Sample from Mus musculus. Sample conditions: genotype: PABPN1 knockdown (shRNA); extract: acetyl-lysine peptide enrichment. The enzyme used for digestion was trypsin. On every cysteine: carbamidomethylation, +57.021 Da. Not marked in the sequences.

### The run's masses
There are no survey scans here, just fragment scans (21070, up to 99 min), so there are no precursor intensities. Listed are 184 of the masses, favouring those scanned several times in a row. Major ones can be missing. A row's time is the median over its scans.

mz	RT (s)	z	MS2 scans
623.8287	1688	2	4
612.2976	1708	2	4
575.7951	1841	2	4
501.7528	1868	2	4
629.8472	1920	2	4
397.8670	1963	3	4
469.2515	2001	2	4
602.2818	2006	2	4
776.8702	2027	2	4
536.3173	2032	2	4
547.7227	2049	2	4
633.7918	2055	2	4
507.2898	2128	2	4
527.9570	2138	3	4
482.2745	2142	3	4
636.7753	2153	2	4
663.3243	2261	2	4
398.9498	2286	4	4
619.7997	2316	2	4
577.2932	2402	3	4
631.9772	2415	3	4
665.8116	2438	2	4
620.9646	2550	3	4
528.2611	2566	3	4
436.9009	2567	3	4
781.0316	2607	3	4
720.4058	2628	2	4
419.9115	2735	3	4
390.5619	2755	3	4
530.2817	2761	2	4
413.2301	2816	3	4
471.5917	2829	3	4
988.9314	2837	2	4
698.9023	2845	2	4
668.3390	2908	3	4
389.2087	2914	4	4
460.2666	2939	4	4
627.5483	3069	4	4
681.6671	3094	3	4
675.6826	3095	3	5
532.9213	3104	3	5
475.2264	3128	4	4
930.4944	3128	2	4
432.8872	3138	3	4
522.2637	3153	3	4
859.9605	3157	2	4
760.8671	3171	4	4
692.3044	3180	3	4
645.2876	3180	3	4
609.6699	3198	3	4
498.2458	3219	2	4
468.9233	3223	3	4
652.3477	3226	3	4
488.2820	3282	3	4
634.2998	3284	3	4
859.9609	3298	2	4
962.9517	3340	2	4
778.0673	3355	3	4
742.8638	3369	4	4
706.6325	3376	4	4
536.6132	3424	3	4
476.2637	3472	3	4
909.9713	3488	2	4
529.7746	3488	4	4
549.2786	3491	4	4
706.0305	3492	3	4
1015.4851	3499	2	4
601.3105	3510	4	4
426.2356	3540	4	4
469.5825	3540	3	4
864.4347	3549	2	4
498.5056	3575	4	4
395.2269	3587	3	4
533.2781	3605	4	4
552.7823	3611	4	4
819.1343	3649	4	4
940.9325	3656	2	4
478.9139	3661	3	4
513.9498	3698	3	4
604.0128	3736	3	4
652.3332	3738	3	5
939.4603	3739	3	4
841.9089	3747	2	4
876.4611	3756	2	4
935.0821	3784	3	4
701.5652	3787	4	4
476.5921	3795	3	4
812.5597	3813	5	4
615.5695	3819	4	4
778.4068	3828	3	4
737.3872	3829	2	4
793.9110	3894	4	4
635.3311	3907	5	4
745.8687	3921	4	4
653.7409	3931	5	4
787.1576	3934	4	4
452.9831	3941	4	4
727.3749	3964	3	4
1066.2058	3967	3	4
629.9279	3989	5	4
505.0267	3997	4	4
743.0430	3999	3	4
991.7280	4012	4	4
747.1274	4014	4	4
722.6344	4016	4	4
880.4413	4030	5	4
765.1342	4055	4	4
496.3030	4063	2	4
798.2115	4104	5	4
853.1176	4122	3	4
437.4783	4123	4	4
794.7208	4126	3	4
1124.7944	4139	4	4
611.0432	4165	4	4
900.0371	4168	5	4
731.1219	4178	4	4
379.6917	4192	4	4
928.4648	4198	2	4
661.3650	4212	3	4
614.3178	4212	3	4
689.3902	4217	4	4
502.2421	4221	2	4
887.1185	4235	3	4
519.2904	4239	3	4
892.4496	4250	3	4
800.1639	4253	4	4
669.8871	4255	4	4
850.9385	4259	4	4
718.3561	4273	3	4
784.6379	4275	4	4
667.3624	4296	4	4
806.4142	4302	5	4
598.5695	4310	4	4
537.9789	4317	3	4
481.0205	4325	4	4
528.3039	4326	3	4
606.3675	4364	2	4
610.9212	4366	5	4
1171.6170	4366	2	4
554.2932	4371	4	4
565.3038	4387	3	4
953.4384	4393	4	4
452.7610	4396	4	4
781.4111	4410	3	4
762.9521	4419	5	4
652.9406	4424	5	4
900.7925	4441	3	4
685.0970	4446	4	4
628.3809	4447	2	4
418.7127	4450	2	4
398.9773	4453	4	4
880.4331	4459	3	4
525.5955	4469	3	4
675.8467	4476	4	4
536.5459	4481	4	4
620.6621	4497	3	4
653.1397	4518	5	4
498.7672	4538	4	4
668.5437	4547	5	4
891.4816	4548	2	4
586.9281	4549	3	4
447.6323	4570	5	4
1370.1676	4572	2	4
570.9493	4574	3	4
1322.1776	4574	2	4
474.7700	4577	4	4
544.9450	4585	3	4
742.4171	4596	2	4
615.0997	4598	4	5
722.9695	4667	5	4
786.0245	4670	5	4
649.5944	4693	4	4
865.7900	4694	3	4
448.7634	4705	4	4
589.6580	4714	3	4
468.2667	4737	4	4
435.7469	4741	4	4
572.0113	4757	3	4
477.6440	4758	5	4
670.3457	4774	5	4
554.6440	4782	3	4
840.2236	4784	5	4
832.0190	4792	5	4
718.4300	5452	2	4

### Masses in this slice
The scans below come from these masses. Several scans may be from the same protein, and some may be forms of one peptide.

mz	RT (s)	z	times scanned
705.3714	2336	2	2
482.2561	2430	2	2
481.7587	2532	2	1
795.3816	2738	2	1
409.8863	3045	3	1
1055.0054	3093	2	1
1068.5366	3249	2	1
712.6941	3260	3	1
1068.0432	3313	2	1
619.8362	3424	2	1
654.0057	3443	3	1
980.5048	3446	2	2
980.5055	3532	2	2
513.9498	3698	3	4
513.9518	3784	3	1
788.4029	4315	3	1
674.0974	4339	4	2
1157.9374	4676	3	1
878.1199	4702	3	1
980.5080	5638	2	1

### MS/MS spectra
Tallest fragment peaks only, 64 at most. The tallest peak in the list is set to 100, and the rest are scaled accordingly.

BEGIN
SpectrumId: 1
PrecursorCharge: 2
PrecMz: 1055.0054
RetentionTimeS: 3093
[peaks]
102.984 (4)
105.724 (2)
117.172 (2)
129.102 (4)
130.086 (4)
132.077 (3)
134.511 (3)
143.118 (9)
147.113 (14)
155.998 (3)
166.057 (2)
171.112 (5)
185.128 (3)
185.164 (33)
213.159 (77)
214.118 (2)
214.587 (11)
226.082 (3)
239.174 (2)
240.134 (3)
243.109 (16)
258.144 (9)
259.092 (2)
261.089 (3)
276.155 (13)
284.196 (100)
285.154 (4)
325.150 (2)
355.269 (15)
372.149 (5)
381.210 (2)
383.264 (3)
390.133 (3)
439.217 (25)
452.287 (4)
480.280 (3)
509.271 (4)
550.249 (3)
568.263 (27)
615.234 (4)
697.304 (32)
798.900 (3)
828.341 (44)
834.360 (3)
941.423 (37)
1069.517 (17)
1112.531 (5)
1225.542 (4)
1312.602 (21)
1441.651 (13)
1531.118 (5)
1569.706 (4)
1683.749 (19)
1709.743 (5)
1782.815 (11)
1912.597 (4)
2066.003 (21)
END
Matches:
  VLAVNQEN(deam)EK(ac)LMEEYEK (low)
  VLAVN(deam)QENEK(ac)LMEEYEK (very low)
  VLAVNQ(deam)ENEK(ac)LMEEYEK (very low)
Source protein: Alpha-actinin-3 (Actn3, O88990)
Peak annotations (best match):
147.113,y1
276.155,y2
439.217,y3
568.263,y4
697.304,y5
828.341,y6
941.423,y7
213.159,b2
284.196,b3
383.264,b4
129.102,y1-H2O
130.086,y1-NH3
258.144,y2-H2O
550.249,y4-H2O
480.280,b5-NH3
185.164,a2
355.269,a4
171.112,internal AV
185.128,internal LA
214.118,internal VN
243.109,internal NQ
259.092,internal EE
261.089,internal ME
285.154,internal AVN
372.149,internal NQE
390.133,internal MEE
143.118,imm(K(ac))

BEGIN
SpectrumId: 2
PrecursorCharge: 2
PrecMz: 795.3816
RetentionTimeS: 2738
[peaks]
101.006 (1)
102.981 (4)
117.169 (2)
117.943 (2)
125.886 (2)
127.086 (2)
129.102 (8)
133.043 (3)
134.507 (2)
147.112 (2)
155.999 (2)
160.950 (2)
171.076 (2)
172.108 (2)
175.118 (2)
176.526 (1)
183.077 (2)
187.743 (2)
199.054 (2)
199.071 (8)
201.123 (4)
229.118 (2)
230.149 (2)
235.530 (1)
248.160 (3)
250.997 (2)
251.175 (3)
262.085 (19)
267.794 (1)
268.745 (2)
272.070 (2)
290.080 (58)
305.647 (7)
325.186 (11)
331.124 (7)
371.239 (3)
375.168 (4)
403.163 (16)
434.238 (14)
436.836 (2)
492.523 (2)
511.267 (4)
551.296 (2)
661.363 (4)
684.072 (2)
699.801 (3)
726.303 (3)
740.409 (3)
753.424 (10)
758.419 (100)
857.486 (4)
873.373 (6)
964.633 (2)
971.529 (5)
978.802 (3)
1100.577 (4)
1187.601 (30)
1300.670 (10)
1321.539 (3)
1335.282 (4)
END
Matches:
  CEISENVPGK(ac)WTK (very high)
Source protein: Myosin-binding protein C, slow-type (Mybpc1, A0A571BEN1)
Peak annotations:
147.112,y1
248.160,y2
434.238,y3
661.363,y5
758.419,y6
857.486,y7
971.529,y8
1100.577,y9
1187.601,y10
290.080,b2
403.163,b3
129.102,y1-H2O
230.149,y2-H2O
740.409,y6-H2O
272.070,b2-H2O
133.043,a1
262.085,a2
375.168,a3
201.123,internal IS
325.186,internal PGK(ac)
331.124,internal SEN
511.267,internal PGK(ac)W

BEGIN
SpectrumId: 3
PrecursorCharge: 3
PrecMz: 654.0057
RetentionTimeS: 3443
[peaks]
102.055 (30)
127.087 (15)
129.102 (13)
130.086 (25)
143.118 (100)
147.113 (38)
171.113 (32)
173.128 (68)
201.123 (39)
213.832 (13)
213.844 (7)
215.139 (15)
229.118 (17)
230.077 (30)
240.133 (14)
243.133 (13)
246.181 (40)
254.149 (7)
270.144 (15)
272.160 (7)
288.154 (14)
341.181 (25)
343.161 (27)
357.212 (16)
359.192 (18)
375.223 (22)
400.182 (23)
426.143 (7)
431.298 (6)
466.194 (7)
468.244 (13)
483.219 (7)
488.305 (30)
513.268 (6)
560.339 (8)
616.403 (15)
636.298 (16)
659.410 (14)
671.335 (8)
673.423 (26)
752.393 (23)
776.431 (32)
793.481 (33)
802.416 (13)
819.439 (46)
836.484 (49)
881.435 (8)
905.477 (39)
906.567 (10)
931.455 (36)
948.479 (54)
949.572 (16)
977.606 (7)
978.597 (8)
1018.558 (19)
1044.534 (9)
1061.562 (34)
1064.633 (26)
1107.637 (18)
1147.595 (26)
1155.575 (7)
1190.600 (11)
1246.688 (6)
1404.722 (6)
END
Matches:
  AVNDLGTVEIECK(carb)LEVK (high)
Source protein: Myosin-binding protein C, slow-type (Mybpc1, A0A571BEN1)
Peak annotations:
147.113,y1
246.181,y2
375.223,y3
488.305,y4
659.410,y5
819.439,y6
948.479,y7
1061.562,y8
1190.600,y9
171.113,b2
400.182,b4
513.268,b5
671.335,b7
129.102,y1-H2O
130.086,y1-NH3
357.212,y3-H2O
802.416,y6-NH3
931.455,y7-NH3
1044.534,y8-NH3
752.393,b8-H2O
881.435,b9-H2O
143.118,a2
173.128,internal TV-CO
201.123,internal TV
215.139,internal EI-CO
229.118,internal DL
230.077,internal ND
243.133,internal EI
254.149,internal LGT-H2O
272.160,internal LGT
343.161,internal NDL
102.055,imm(E)

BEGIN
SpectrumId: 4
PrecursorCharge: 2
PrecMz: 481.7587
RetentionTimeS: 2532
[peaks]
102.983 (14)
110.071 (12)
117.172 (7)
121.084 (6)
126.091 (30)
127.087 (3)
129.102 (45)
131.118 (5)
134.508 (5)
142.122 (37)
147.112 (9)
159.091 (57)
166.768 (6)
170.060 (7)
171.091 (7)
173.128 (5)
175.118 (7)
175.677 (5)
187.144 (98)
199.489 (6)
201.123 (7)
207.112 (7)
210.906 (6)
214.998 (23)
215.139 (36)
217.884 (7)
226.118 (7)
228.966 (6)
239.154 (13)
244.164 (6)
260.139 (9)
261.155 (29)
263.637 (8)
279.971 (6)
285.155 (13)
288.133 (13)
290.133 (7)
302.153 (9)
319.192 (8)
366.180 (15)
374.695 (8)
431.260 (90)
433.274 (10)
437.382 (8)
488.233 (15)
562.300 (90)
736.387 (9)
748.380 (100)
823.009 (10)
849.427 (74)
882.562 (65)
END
Matches:
  ITWMK(ac)NK (very high)
Source protein: Myosin-binding protein C, slow-type (Mybpc1, A0A571BEN1)
Peak annotations:
147.112,y1
261.155,y2
431.260,y3
562.300,y4
748.380,y5
374.695,y5 2+
849.427,y6
215.139,b2
129.102,y1-H2O
366.180,y5-NH3 2+
187.144,a2
260.139,internal TW-CO
285.155,internal K(ac)N
288.133,internal TW
302.153,internal MK(ac)
488.233,internal WMK(ac)
126.091,imm(K(ac)-NH3)
159.091,imm(W)

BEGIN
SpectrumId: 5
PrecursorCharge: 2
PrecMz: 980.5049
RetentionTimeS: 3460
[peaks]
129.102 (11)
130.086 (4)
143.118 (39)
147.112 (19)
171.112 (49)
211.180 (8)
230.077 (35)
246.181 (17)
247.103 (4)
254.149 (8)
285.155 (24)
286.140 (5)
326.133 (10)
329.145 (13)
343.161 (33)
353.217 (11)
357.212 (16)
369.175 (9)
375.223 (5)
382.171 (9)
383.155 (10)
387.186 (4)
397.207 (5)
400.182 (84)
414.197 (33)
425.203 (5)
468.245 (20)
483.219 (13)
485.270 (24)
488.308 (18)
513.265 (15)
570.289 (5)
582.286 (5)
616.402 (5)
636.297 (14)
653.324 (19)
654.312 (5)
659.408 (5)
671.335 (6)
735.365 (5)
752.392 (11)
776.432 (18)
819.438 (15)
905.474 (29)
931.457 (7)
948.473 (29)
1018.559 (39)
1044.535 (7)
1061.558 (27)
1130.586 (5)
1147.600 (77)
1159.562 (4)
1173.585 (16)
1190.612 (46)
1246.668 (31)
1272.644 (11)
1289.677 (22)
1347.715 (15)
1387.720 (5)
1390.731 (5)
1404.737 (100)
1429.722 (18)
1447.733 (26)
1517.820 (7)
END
The same neutral mass as scan 3, in a different charge state and at about the same time. Shared peaks include scan 3's y2, y3, y4, y5, y6, y7, y8 and y9.
Matches:
  AVNDLGTVEIECK(carb)LEVK (high)
Source protein: Myosin-binding protein C, slow-type (Mybpc1, A0A571BEN1)
Peak annotations:
147.112,y1
246.181,y2
375.223,y3
488.308,y4
659.408,y5
819.438,y6
948.473,y7
1061.558,y8
1190.612,y9
1289.677,y10
1390.731,y11
1447.733,y12
171.112,b2
285.155,b3
400.182,b4
513.265,b5
570.289,b6
671.335,b7
129.102,y1-H2O
130.086,y1-NH3
357.212,y3-H2O
931.457,y7-NH3
1044.535,y8-NH3
1173.585,y9-NH3
1272.644,y10-NH3
1429.722,y12-H2O
382.171,b4-H2O
383.155,b4-NH3
653.324,b7-H2O
654.312,b7-NH3
752.392,b8-H2O
143.118,a2
485.270,a5
230.077,internal ND
286.140,internal DLG
329.145,internal VND
343.161,internal NDL
387.186,internal DLGT

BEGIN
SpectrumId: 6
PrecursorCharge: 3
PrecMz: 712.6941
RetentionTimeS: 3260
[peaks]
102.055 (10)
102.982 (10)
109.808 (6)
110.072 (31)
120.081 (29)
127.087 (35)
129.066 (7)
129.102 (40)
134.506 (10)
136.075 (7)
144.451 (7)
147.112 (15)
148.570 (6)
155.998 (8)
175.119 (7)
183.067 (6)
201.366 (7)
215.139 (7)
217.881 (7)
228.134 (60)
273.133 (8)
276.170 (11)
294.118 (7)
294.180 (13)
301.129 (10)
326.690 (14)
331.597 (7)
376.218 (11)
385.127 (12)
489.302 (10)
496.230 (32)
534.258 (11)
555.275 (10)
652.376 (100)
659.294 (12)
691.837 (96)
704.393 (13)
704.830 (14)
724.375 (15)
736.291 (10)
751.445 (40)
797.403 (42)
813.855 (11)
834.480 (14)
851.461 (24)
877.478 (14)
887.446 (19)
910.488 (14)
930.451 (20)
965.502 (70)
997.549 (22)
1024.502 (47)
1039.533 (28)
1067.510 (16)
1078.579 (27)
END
Matches:
  VQEK(ac)CQLEINFNTLQTK via the M+1 peak (high)
  VQEK(ac)CQ(deam)LEINFNTLQTK (very low)
Source protein: Alpha-actinin-3 (Actn3, O88990) (or a close relative)
Peak annotations (best match):
147.112,y1
376.218,y3
489.302,y4
704.393,y6
851.461,y7
965.502,y8
1078.579,y9
228.134,b2
129.102,y1-H2O
102.055,imm(E)
120.081,imm(F)

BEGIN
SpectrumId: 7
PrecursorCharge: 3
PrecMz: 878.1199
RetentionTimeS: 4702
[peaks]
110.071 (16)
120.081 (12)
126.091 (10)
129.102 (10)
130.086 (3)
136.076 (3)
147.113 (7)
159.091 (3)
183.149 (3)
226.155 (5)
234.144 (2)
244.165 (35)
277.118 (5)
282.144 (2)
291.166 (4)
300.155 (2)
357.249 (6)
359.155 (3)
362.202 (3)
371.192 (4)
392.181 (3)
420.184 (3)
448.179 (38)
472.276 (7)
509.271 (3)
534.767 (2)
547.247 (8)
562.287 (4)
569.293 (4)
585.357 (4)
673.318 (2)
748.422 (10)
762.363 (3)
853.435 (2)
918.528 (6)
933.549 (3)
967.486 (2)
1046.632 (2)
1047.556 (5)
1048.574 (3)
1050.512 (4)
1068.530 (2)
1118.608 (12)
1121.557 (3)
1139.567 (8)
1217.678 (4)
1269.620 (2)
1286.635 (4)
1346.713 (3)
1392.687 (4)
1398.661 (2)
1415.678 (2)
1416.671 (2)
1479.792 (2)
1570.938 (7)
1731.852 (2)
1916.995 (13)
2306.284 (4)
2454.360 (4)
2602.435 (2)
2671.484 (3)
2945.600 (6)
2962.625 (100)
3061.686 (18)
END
Matches:
  KDDPIGNLNTAFEVAEK(ac)YLDIPK (very high)
Source protein: Alpha-actinin-3 (Actn3, O88990)
Peak annotations:
147.113,y1
244.165,y2
357.249,y3
472.276,y4
585.357,y5
748.422,y6
918.528,y7
1118.608,y9
1217.678,y10
1346.713,y11
359.155,b3
569.293,b5
853.435,b8
967.486,b9
1068.530,b10
534.767,b10 2+
1139.567,b11
1286.635,b12
1415.678,b13
129.102,y1-H2O
130.086,y1-NH3
226.155,y2-H2O
1050.512,b10-H2O
1121.557,b11-H2O
1398.661,b13-NH3
282.144,internal EVA-H2O
300.155,internal EVA
371.192,internal AEK(ac)
392.181,internal YLD
562.287,internal K(ac)YLD
120.081,imm(F)
126.091,imm(K(ac)-NH3)
136.076,imm(Y)
1416.671,b13 M+1

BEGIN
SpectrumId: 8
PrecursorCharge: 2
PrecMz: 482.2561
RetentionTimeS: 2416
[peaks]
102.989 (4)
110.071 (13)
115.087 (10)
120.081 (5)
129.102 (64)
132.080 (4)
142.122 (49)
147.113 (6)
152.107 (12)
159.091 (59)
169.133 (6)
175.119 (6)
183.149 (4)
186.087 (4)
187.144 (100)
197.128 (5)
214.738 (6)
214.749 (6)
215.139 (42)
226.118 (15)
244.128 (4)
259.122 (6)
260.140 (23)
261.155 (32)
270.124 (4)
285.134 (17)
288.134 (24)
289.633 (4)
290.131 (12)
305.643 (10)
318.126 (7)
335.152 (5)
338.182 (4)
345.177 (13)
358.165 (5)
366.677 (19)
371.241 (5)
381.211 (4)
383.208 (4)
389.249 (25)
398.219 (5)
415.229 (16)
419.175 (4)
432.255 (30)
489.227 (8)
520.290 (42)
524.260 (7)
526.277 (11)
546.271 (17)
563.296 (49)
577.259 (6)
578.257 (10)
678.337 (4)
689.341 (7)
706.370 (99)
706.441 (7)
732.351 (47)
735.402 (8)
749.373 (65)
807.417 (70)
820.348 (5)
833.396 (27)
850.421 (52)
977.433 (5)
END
Relative to scan 4, the neutral mass is about 0.99 Da heavier. The peaks in common include that scan's b2, y1 and y2. Moved by the same mass: scan 4's y3 to 432.255, y4 to 563.296, y5 to 749.373, y6 to 850.421.
Matches:
  ITWMK(carb)NK (high)
Source protein: Myosin-binding protein C, slow-type (Mybpc1, A0A571BEN1)
Peak annotations:
147.113,y1
261.155,y2
432.255,y3
563.296,y4
749.373,y5
850.421,y6
215.139,b2
129.102,y1-H2O
244.128,y2-NH3
415.229,y3-NH3
546.271,y4-NH3
732.351,y5-NH3
366.677,y5-NH3 2+
833.396,y6-NH3
197.128,b2-H2O
383.208,b3-H2O
187.144,a2
260.140,internal TW-CO
270.124,internal TW-H2O
288.134,internal TW
290.131,internal WM-CO
318.126,internal WM
419.175,internal TWM
489.227,internal WMK(carb)
159.091,imm(W)

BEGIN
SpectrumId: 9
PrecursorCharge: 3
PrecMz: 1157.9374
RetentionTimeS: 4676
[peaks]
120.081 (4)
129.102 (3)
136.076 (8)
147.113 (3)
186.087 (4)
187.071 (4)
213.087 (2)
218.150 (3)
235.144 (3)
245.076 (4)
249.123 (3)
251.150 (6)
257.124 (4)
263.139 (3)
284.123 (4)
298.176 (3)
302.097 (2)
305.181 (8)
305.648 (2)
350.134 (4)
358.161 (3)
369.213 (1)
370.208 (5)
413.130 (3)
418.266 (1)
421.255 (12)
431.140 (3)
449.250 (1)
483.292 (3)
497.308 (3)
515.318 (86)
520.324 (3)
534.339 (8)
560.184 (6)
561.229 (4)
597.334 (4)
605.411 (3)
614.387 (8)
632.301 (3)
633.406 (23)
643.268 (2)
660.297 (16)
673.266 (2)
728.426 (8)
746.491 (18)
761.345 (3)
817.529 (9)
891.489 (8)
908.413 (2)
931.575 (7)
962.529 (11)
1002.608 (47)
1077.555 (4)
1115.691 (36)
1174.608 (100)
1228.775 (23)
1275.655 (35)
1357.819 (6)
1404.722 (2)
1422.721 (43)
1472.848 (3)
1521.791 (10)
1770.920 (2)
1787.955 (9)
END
Matches:
  IHK(ac)LVIANALIEDEGEYVFTPDAYNVPLSAK (very high)
Source protein: Myosin-binding protein C, slow-type (Mybpc1, A0A571BEN1)
Peak annotations:
147.113,y1
218.150,y2
305.181,y3
418.266,y4
515.318,y5
614.387,y6
728.426,y7
891.489,y8
962.529,y9
1077.555,y10
1174.608,y11
1275.655,y12
1422.721,y13
1521.791,y14
251.150,b2
421.255,b3
534.339,b4
633.406,b5
746.491,b6
817.529,b7
931.575,b8
1002.608,b9
1115.691,b10
1228.775,b11
1357.819,b12
1472.848,b13
1787.955,b16
129.102,y1-H2O
497.308,y5-H2O
1404.722,y13-H2O
1770.920,b16-NH3
605.411,a5
186.087,internal AN
187.071,internal EG
213.087,internal PD
235.144,internal YV-CO
245.076,internal ED
249.123,internal FT
257.124,internal ANA
263.139,internal YV
284.123,internal PDA
298.176,internal PLS
302.097,internal DEG
350.134,internal GEY
358.161,internal IED
369.213,internal PLSA
370.208,internal IANA
431.140,internal EDEG
520.324,internal HK(ac)LV
561.229,internal PDAYN
660.297,internal PDAYNV
120.081,imm(F)
136.076,imm(Y)

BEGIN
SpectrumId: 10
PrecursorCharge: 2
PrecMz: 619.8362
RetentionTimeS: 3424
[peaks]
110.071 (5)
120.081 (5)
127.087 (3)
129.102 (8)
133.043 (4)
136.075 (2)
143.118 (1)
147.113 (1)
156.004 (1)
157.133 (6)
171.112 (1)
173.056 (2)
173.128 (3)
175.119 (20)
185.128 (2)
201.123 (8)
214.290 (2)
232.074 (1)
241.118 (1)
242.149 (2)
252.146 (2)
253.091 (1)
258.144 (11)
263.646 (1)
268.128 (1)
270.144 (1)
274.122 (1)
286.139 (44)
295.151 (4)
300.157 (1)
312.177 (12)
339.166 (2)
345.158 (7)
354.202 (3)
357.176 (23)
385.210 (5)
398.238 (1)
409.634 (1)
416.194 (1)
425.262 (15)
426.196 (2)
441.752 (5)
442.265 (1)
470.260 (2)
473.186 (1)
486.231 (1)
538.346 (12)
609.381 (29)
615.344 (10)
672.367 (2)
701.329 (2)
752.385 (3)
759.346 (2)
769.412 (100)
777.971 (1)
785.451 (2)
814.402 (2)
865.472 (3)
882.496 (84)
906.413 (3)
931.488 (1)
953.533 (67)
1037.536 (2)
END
Matches:
  DGLALCALIHR (very high)
Source protein: Alpha-actinin-3 (Actn3, O88990)
Peak annotations:
175.119,y1
312.177,y2
425.262,y3
538.346,y4
609.381,y5
769.412,y6
385.210,y6 2+
882.496,y7
441.752,y7 2+
953.533,y8
173.056,b2
286.139,b3
357.176,b4
470.260,b5
701.329,b7
295.151,y2-NH3
752.385,y6-NH3
865.472,y7-NH3
268.128,b3-H2O
339.166,b4-H2O
258.144,a3
442.265,a5
143.118,internal GL-CO
157.133,internal LA-CO
171.112,internal GL
185.128,internal LA
232.074,internal CA
242.149,internal GLA
274.122,internal LC
345.158,internal ALC
416.194,internal ALCA
110.071,imm(H)
133.043,imm(C(cam))

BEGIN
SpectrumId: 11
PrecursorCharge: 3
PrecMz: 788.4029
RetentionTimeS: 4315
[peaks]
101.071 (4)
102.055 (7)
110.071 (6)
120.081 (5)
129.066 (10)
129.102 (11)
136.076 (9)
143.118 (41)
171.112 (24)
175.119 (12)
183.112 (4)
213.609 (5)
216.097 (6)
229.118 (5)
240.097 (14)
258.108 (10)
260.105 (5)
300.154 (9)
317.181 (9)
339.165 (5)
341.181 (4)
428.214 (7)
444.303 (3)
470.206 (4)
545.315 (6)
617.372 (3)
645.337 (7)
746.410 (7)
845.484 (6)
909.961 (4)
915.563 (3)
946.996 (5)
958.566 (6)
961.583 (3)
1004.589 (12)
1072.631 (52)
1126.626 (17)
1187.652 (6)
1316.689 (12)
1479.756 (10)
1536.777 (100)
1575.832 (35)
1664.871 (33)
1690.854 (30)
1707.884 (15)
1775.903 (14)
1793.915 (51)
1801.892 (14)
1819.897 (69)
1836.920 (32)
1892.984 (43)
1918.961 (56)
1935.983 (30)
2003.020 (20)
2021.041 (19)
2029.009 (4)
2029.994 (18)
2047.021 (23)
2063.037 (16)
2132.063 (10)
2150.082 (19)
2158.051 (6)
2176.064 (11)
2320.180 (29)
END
Matches:
  GLEQVEK(carb)GYEDWLLSEIRR (low)
Source protein: Alpha-actinin-3 (Actn3, O88990), if the peptide is right
Peak annotations:
175.119,y1
444.303,y3
1072.631,y8
1187.652,y9
1316.689,y10
1479.756,y11
1536.777,y12
1707.884,y13
1836.920,y14
1935.983,y15
171.112,b2
300.154,b3
428.214,b4
1690.854,y13-NH3
1819.897,y14-NH3
909.961,y14-H2O 2+
1918.961,y15-NH3
2047.021,y16-NH3
2176.064,y17-NH3
143.118,a2
229.118,internal VE
240.097,internal EQ-H2O
258.108,internal EQ
101.071,imm(Q)
102.055,imm(E)
136.076,imm(Y)

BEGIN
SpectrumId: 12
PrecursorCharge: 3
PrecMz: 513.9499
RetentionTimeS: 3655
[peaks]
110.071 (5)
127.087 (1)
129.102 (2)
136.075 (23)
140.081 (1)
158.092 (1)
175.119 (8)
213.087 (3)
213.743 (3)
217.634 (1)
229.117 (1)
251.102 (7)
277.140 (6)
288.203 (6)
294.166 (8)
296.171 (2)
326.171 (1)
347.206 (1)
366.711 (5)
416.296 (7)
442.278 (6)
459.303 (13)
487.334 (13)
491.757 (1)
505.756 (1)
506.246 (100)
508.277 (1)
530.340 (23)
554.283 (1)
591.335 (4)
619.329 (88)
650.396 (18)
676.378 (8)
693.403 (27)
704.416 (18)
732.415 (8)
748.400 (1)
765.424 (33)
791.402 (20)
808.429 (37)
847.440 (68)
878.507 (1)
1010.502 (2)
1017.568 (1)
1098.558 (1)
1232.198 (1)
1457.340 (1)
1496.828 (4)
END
Matches:
  HRPDLIDYAK(carb)LR (high)
Source protein: Alpha-actinin-3 (Actn3, O88990)
Peak annotations:
175.119,y1
288.203,y2
459.303,y3
530.340,y4
693.403,y5
347.206,y5 2+
808.429,y6
294.166,b2
506.246,b4
619.329,b5
732.415,b6
366.711,b6 2+
847.440,b7
1010.502,b8
505.756,b8 2+
158.092,y1-NH3
442.278,y3-NH3
676.378,y5-NH3
791.402,y6-NH3
1017.568,y8-NH3
277.140,b2-NH3
591.335,a5
704.416,a6
508.277,p-NH3 3+
213.087,internal PD
229.117,internal DL
326.171,internal PDL
554.283,internal PDLID
110.071,imm(H)
136.075,imm(Y)

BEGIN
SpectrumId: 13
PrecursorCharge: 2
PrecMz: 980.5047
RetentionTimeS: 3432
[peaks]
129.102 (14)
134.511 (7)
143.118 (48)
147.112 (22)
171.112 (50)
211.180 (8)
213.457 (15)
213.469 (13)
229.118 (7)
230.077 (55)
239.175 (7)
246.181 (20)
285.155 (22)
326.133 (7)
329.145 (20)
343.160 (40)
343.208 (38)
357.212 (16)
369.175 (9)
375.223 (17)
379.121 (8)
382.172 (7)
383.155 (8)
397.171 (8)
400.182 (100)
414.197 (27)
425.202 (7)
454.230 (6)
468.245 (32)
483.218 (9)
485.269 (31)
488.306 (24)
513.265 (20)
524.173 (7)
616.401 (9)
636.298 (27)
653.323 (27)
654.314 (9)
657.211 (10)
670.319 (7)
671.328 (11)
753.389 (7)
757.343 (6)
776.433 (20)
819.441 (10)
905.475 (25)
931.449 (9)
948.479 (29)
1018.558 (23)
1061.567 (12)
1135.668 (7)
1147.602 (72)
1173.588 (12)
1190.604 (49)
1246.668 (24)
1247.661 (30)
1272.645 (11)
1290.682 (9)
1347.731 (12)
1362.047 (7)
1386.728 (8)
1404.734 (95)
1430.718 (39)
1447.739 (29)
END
Same neutral mass and time as scan 3, whose b7, y2, y3, y4, y6, y7, y8 and y9 recur. So this is probably the same peptide, although on its own this scan gives no match.
Matches: none found

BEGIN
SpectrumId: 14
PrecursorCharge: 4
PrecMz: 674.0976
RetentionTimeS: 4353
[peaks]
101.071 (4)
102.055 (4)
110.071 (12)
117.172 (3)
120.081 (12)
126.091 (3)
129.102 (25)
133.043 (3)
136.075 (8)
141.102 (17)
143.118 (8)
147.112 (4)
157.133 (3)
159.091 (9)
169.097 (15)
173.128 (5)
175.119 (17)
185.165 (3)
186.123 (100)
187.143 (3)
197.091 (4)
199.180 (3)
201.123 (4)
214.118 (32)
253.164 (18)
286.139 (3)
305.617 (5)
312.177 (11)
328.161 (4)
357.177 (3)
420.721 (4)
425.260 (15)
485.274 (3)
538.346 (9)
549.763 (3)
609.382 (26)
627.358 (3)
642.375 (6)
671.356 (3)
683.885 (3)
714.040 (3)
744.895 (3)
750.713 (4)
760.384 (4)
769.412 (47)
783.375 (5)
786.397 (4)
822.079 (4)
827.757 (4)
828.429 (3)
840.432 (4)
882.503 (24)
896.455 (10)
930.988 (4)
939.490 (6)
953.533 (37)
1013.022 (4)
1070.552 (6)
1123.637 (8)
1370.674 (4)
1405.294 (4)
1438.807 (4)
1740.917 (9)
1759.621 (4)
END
Compared with scan 10, this peptide measures about 1454.70 Da heavier. Recurring here: that scan's y1, y2, y3, y4, y5, y6, y7 and y8.
Matches:
  NVNVQNFHTSWKDGLALCALIHR (very high)
Source protein: Alpha-actinin-3 (Actn3, O88990)
Peak annotations:
175.119,y1
312.177,y2
425.260,y3
538.346,y4
609.382,y5
769.412,y6
882.503,y7
953.533,y8
1123.637,y10
683.885,y12 2+
1740.917,y15
939.490,y16 2+
1013.022,y17 2+
214.118,b2
328.161,b3
840.432,b22 3+
930.988,y16-NH3 2+
197.091,b2-NH3
186.123,a2
286.139,internal DGL
357.177,internal DGLA
101.071,imm(Q)
110.071,imm(H)
120.081,imm(F)
133.043,imm(C(cam))
159.091,imm(W)

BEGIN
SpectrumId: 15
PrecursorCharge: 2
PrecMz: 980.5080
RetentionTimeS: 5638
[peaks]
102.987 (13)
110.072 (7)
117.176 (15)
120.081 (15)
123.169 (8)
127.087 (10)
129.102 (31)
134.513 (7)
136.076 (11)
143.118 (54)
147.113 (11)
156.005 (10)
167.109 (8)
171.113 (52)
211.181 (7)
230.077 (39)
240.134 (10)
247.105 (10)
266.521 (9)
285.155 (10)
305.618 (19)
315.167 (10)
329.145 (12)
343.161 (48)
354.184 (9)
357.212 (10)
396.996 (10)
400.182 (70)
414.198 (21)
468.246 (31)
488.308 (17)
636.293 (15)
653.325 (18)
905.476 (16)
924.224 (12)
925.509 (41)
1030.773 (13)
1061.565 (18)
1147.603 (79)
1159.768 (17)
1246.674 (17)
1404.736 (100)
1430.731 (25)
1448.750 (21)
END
Matches:
  AVNDLGTVEIECK(ac)LEVK via the M+1 peak (moderate)
Source protein: Myosin-binding protein C, slow-type (Mybpc1, A0A571BEN1), if the peptide is right
Peak annotations:
147.113,y1
488.308,y4
171.113,b2
285.155,b3
400.182,b4
129.102,y1-H2O
357.212,y3-H2O
653.325,b7-H2O
143.118,a2
329.145,internal VND
343.161,internal NDL

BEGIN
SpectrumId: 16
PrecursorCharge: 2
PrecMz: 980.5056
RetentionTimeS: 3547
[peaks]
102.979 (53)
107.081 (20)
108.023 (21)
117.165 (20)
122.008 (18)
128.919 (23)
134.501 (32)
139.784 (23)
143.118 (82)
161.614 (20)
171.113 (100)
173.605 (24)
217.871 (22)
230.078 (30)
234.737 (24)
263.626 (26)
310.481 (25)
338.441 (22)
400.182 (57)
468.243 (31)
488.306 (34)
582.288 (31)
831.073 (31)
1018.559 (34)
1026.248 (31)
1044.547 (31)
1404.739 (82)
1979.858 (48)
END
Matches:
  AVNDLGTVEIECK(ac)LEVK via the M+1 peak (low)
  AVNDLGTVEIECKLEVK(ac) via the M+1 peak (very low)
Source protein: Myosin-binding protein C, slow-type (Mybpc1, A0A571BEN1), if the peptide is right
Peak annotations (best match):
488.306,y4
171.113,b2
400.182,b4
143.118,a2

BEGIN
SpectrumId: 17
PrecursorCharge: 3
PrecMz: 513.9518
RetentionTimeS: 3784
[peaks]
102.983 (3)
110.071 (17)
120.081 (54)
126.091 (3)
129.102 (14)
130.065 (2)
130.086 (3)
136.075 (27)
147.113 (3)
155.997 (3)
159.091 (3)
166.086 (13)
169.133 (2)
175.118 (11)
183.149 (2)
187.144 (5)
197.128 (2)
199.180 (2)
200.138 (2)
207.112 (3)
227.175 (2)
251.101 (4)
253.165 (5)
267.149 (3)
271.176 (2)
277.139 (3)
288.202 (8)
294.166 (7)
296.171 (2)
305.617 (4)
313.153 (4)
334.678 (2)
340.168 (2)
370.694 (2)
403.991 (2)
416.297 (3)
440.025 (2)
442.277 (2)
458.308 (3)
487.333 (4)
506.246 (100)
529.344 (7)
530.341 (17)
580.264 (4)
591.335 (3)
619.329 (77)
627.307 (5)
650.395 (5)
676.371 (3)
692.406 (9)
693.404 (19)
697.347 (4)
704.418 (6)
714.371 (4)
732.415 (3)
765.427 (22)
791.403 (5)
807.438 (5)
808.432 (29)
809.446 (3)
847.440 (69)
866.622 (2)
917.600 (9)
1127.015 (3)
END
Matches:
  HRPDLIDYAK(ac)LR via the M+1 peak (very high)
Source protein: Alpha-actinin-3 (Actn3, O88990)
Peak annotations:
175.118,y1
288.202,y2
458.308,y3
529.344,y4
692.406,y5
807.438,y6
294.166,b2
506.246,b4
619.329,b5
732.415,b6
847.440,b7
271.176,y2-NH3
277.139,b2-NH3
591.335,a5
704.418,a6
199.180,internal LI-CO
227.175,internal LI
110.071,imm(H)
126.091,imm(K(ac)-NH3)
136.075,imm(Y)
693.404,y5 M+1

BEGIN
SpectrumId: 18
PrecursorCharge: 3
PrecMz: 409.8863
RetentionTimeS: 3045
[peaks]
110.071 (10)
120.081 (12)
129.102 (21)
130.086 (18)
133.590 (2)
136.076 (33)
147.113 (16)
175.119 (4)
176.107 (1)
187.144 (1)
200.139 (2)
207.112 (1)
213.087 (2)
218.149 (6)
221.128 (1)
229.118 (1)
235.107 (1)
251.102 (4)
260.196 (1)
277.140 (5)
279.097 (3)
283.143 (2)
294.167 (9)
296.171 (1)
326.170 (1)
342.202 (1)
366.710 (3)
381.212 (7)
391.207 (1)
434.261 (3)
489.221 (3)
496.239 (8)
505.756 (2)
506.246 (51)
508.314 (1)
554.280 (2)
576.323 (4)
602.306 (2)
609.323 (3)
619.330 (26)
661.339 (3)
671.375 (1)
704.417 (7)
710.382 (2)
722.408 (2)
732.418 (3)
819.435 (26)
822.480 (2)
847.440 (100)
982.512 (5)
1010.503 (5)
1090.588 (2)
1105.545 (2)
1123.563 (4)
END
Compared with scan 12, the neutral mass is about 312.19 Da lighter. Shared peaks include scan 12's b2, b4, b5, b6, b6 2+, b7, b8 and b8 2+. Shifted by that mass: that scan's y3 to 147.113 (y1 here), y4 to 218.149 (y2 here), y5 to 381.212 (y3 here), y6 to 496.239 (y4 here).
Matches:
  HRPDLIDYAK (very high)
Source protein: Alpha-actinin-3 (Actn3, O88990)
Peak annotations:
147.113,y1
218.149,y2
381.212,y3
496.239,y4
609.323,y5
722.408,y6
1090.588,y9
294.167,b2
506.246,b4
619.330,b5
732.418,b6
366.710,b6 2+
847.440,b7
1010.503,b8
505.756,b8 2+
129.102,y1-H2O
130.086,y1-NH3
200.139,y2-H2O
277.140,b2-NH3
489.221,b4-NH3
602.306,b5-NH3
704.417,a6
982.512,a8
207.112,internal YA-CO
213.087,internal PD
229.118,internal DL
235.107,internal YA
251.102,internal DY-CO
279.097,internal DY
326.170,internal PDL
342.202,internal DLI
554.280,internal PDLID
110.071,imm(H)
136.076,imm(Y)

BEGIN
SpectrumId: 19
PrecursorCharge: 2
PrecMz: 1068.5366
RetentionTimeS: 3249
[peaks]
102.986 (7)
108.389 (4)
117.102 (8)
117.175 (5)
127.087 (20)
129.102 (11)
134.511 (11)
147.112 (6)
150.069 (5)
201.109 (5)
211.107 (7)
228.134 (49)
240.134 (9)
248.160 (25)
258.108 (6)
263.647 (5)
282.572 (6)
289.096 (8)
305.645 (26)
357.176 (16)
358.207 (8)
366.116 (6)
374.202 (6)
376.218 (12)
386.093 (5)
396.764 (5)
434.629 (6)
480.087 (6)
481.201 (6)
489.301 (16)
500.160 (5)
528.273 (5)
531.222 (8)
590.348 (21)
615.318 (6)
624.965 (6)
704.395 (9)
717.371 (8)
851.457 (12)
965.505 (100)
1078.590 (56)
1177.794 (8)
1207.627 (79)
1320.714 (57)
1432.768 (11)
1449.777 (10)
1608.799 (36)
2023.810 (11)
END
Matches:
  VQEK(ac)CQLEINFNTLQTK via the M+1 peak (very high)
Source protein: Alpha-actinin-3 (Actn3, O88990) (or a close relative)
Peak annotations:
147.112,y1
248.160,y2
376.218,y3
489.301,y4
590.348,y5
704.395,y6
851.457,y7
965.505,y8
1078.590,y9
1207.627,y10
1320.714,y11
1608.799,y13
228.134,b2
357.176,b3
129.102,y1-H2O
358.207,y3-H2O
211.107,b2-NH3
258.108,internal QE
289.096,internal CQ
531.222,internal CQLE

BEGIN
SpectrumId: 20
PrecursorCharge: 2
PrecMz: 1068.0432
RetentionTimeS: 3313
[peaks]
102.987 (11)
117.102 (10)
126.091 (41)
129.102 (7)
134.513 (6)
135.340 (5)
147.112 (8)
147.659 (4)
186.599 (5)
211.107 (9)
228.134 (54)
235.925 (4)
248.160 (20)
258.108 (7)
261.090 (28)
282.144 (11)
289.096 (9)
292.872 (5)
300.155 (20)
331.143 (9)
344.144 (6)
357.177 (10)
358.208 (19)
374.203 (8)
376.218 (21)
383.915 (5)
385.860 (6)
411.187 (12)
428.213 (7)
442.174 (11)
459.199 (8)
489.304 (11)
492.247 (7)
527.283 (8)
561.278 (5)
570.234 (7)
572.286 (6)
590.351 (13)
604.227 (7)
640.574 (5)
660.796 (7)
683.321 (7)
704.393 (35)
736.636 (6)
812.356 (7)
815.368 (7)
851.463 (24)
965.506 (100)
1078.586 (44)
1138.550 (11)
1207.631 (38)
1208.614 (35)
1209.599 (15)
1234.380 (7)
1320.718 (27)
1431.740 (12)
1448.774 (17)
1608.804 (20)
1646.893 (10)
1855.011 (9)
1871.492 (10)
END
Matches:
  VQEK(ac)CQLEINFNTLQTK (very high)
Source protein: Alpha-actinin-3 (Actn3, O88990) (or a close relative)
Peak annotations:
147.112,y1
248.160,y2
376.218,y3
489.304,y4
590.351,y5
704.393,y6
851.463,y7
965.506,y8
1078.586,y9
1207.631,y10
1320.718,y11
1448.774,y12
1608.804,y13
228.134,b2
357.177,b3
527.283,b4
815.368,b6
129.102,y1-H2O
358.208,y3-H2O
1431.740,y12-NH3
211.107,b2-NH3
258.108,internal QE
282.144,internal EK(ac)-H2O
289.096,internal CQ
300.155,internal EK(ac)
331.143,internal K(ac)C
428.213,internal QEK(ac)
459.199,internal K(ac)CQ
572.286,internal K(ac)CQL
126.091,imm(K(ac)-NH3)

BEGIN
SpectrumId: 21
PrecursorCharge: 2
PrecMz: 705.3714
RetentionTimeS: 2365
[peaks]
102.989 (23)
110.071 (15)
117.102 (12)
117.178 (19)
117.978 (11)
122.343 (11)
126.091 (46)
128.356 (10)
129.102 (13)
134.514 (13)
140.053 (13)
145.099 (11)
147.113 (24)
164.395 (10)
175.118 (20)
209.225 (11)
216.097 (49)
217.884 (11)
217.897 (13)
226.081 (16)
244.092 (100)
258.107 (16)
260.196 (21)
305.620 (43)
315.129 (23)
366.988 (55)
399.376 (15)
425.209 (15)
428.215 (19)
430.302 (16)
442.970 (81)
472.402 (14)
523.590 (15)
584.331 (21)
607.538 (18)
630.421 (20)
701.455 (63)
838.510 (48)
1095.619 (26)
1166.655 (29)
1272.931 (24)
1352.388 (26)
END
Matches:
  NEAGEAHASIK(ac)IK (very high)
Source protein: Myosin-binding protein C, slow-type (Mybpc1, A0A571BEN1)
Peak annotations:
147.113,y1
260.196,y2
430.302,y3
630.421,y5
701.455,y6
838.510,y7
1095.619,y10
1166.655,y11
244.092,b2
315.129,b3
129.102,y1-H2O
226.081,b2-H2O
216.097,a2
258.107,internal EAG
110.071,imm(H)
126.091,imm(K(ac)-NH3)

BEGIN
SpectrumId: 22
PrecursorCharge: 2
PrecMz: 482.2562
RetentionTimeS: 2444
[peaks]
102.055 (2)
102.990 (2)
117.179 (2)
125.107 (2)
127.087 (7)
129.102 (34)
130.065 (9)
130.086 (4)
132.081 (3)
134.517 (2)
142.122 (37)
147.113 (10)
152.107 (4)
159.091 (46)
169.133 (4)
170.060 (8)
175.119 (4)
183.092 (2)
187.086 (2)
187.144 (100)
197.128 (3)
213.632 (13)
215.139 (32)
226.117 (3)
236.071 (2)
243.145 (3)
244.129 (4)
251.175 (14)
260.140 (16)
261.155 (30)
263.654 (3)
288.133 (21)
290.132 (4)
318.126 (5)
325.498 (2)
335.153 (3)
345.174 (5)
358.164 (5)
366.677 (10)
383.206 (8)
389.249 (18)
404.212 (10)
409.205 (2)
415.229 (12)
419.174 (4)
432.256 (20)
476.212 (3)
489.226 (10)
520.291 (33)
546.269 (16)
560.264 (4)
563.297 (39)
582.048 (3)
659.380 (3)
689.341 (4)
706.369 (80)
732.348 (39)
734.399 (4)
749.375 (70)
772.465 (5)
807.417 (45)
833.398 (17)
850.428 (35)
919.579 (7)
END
Same precursor as scan 8 and at about the same time. The peaks in common include that scan's b2, y1, y2, y3, y4, y5 and y6.
Matches:
  ITWMK(carb)NK (high)
Source protein: Myosin-binding protein C, slow-type (Mybpc1, A0A571BEN1)
Peak annotations:
147.113,y1
261.155,y2
432.256,y3
563.297,y4
749.375,y5
850.428,y6
215.139,b2
409.205,b6 2+
129.102,y1-H2O
130.086,y1-NH3
243.145,y2-H2O
244.129,y2-NH3
415.229,y3-NH3
546.269,y4-NH3
732.348,y5-NH3
366.677,y5-NH3 2+
833.398,y6-NH3
197.128,b2-H2O
383.206,b3-H2O
187.144,a2
260.140,internal TW-CO
288.133,internal TW
290.132,internal WM-CO
318.126,internal WM
419.174,internal TWM
489.226,internal WMK(carb)
159.091,imm(W)

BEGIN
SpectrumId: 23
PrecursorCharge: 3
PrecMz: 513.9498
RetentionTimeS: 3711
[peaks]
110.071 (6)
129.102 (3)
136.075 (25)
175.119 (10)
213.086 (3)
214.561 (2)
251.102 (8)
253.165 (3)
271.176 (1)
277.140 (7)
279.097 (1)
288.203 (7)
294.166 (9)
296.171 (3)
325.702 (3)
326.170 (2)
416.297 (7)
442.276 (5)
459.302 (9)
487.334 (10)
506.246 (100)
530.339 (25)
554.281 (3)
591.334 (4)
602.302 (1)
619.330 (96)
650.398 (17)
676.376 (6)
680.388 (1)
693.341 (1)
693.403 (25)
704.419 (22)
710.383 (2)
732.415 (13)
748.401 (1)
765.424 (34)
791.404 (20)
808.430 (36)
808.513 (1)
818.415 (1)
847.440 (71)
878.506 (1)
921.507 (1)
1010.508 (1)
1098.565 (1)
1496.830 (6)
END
The same precursor as scan 12. Recurring here: scan 12's b7, b8, y1, y2, y3, y4, y5 and y6.
Matches:
  HRPDLIDYAK(carb)LR (high)
Source protein: Alpha-actinin-3 (Actn3, O88990)
Peak annotations:
175.119,y1
288.203,y2
459.302,y3
530.339,y4
693.403,y5
808.430,y6
921.507,y7
294.166,b2
506.246,b4
619.330,b5
732.415,b6
847.440,b7
1010.508,b8
271.176,y2-NH3
442.276,y3-NH3
676.376,y5-NH3
791.404,y6-NH3
277.140,b2-NH3
602.302,b5-NH3
591.334,a5
704.419,a6
213.086,internal PD
251.102,internal DY-CO
279.097,internal DY
326.170,internal PDL
554.281,internal PDLID
110.071,imm(H)
136.075,imm(Y)

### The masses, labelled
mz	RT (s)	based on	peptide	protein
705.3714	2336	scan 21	NEAGEAHASIK(ac)IK	Mybpc1
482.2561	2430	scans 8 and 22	ITWMK(carb)NK	Mybpc1
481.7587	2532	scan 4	ITWMK(ac)NK	Mybpc1
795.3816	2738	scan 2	CEISENVPGK(ac)WTK	Mybpc1
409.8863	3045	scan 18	HRPDLIDYAK	Actn3
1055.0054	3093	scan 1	VLAVNQEN(deam)EK(ac)LMEEYEK (uncertain)	Actn3
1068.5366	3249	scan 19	VQEK(ac)CQLEINFNTLQTK via the M+1 peak	Actn3 (or a close relative)
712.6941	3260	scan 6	VQEK(ac)CQLEINFNTLQTK via the M+1 peak	Actn3 (or a close relative)
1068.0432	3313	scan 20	VQEK(ac)CQLEINFNTLQTK	Actn3 (or a close relative)
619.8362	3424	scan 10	DGLALCALIHR	Actn3
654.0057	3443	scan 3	AVNDLGTVEIECK(carb)LEVK	Mybpc1
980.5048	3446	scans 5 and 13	AVNDLGTVEIECK(carb)LEVK	Mybpc1
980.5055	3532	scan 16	AVNDLGTVEIECK(ac)LEVK via the M+1 peak (uncertain)	Mybpc1, if the peptide is right
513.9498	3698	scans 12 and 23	HRPDLIDYAK(carb)LR	Actn3
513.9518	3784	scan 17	HRPDLIDYAK(ac)LR via the M+1 peak	Actn3
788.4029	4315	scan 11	GLEQVEK(carb)GYEDWLLSEIRR (uncertain)	Actn3, if the peptide is right
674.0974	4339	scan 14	NVNVQNFHTSWKDGLALCALIHR	Actn3
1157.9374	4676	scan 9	IHK(ac)LVIANALIEDEGEYVFTPDAYNVPLSAK	Mybpc1
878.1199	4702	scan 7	KDDPIGNLNTAFEVAEK(ac)YLDIPK	Actn3
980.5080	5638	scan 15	AVNDLGTVEIECK(ac)LEVK via the M+1 peak (uncertain)	Mybpc1, if the peptide is right

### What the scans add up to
- Scans 1, 6, 7, 10, 12, 14, 17, 18, 19, 20 and 23: 7 peptides of Alpha-actinin-3 (Actn3, O88990). These scans cover residues 176-233, 278-294 and 341-357 of its 900 residues. 1 of the peptides could also come from a close relative. Scan 11 may belong here too.
- Scans 2, 3, 4, 5, 8, 9, 21 and 22: 5 peptides of Myosin-binding protein C, slow-type (Mybpc1, A0A571BEN1). These scans cover residues 441-453, 472-502, 590-602, 1047-1053 and 1090-1106 of its 1139 residues. Scans 15 and 16 may belong here too.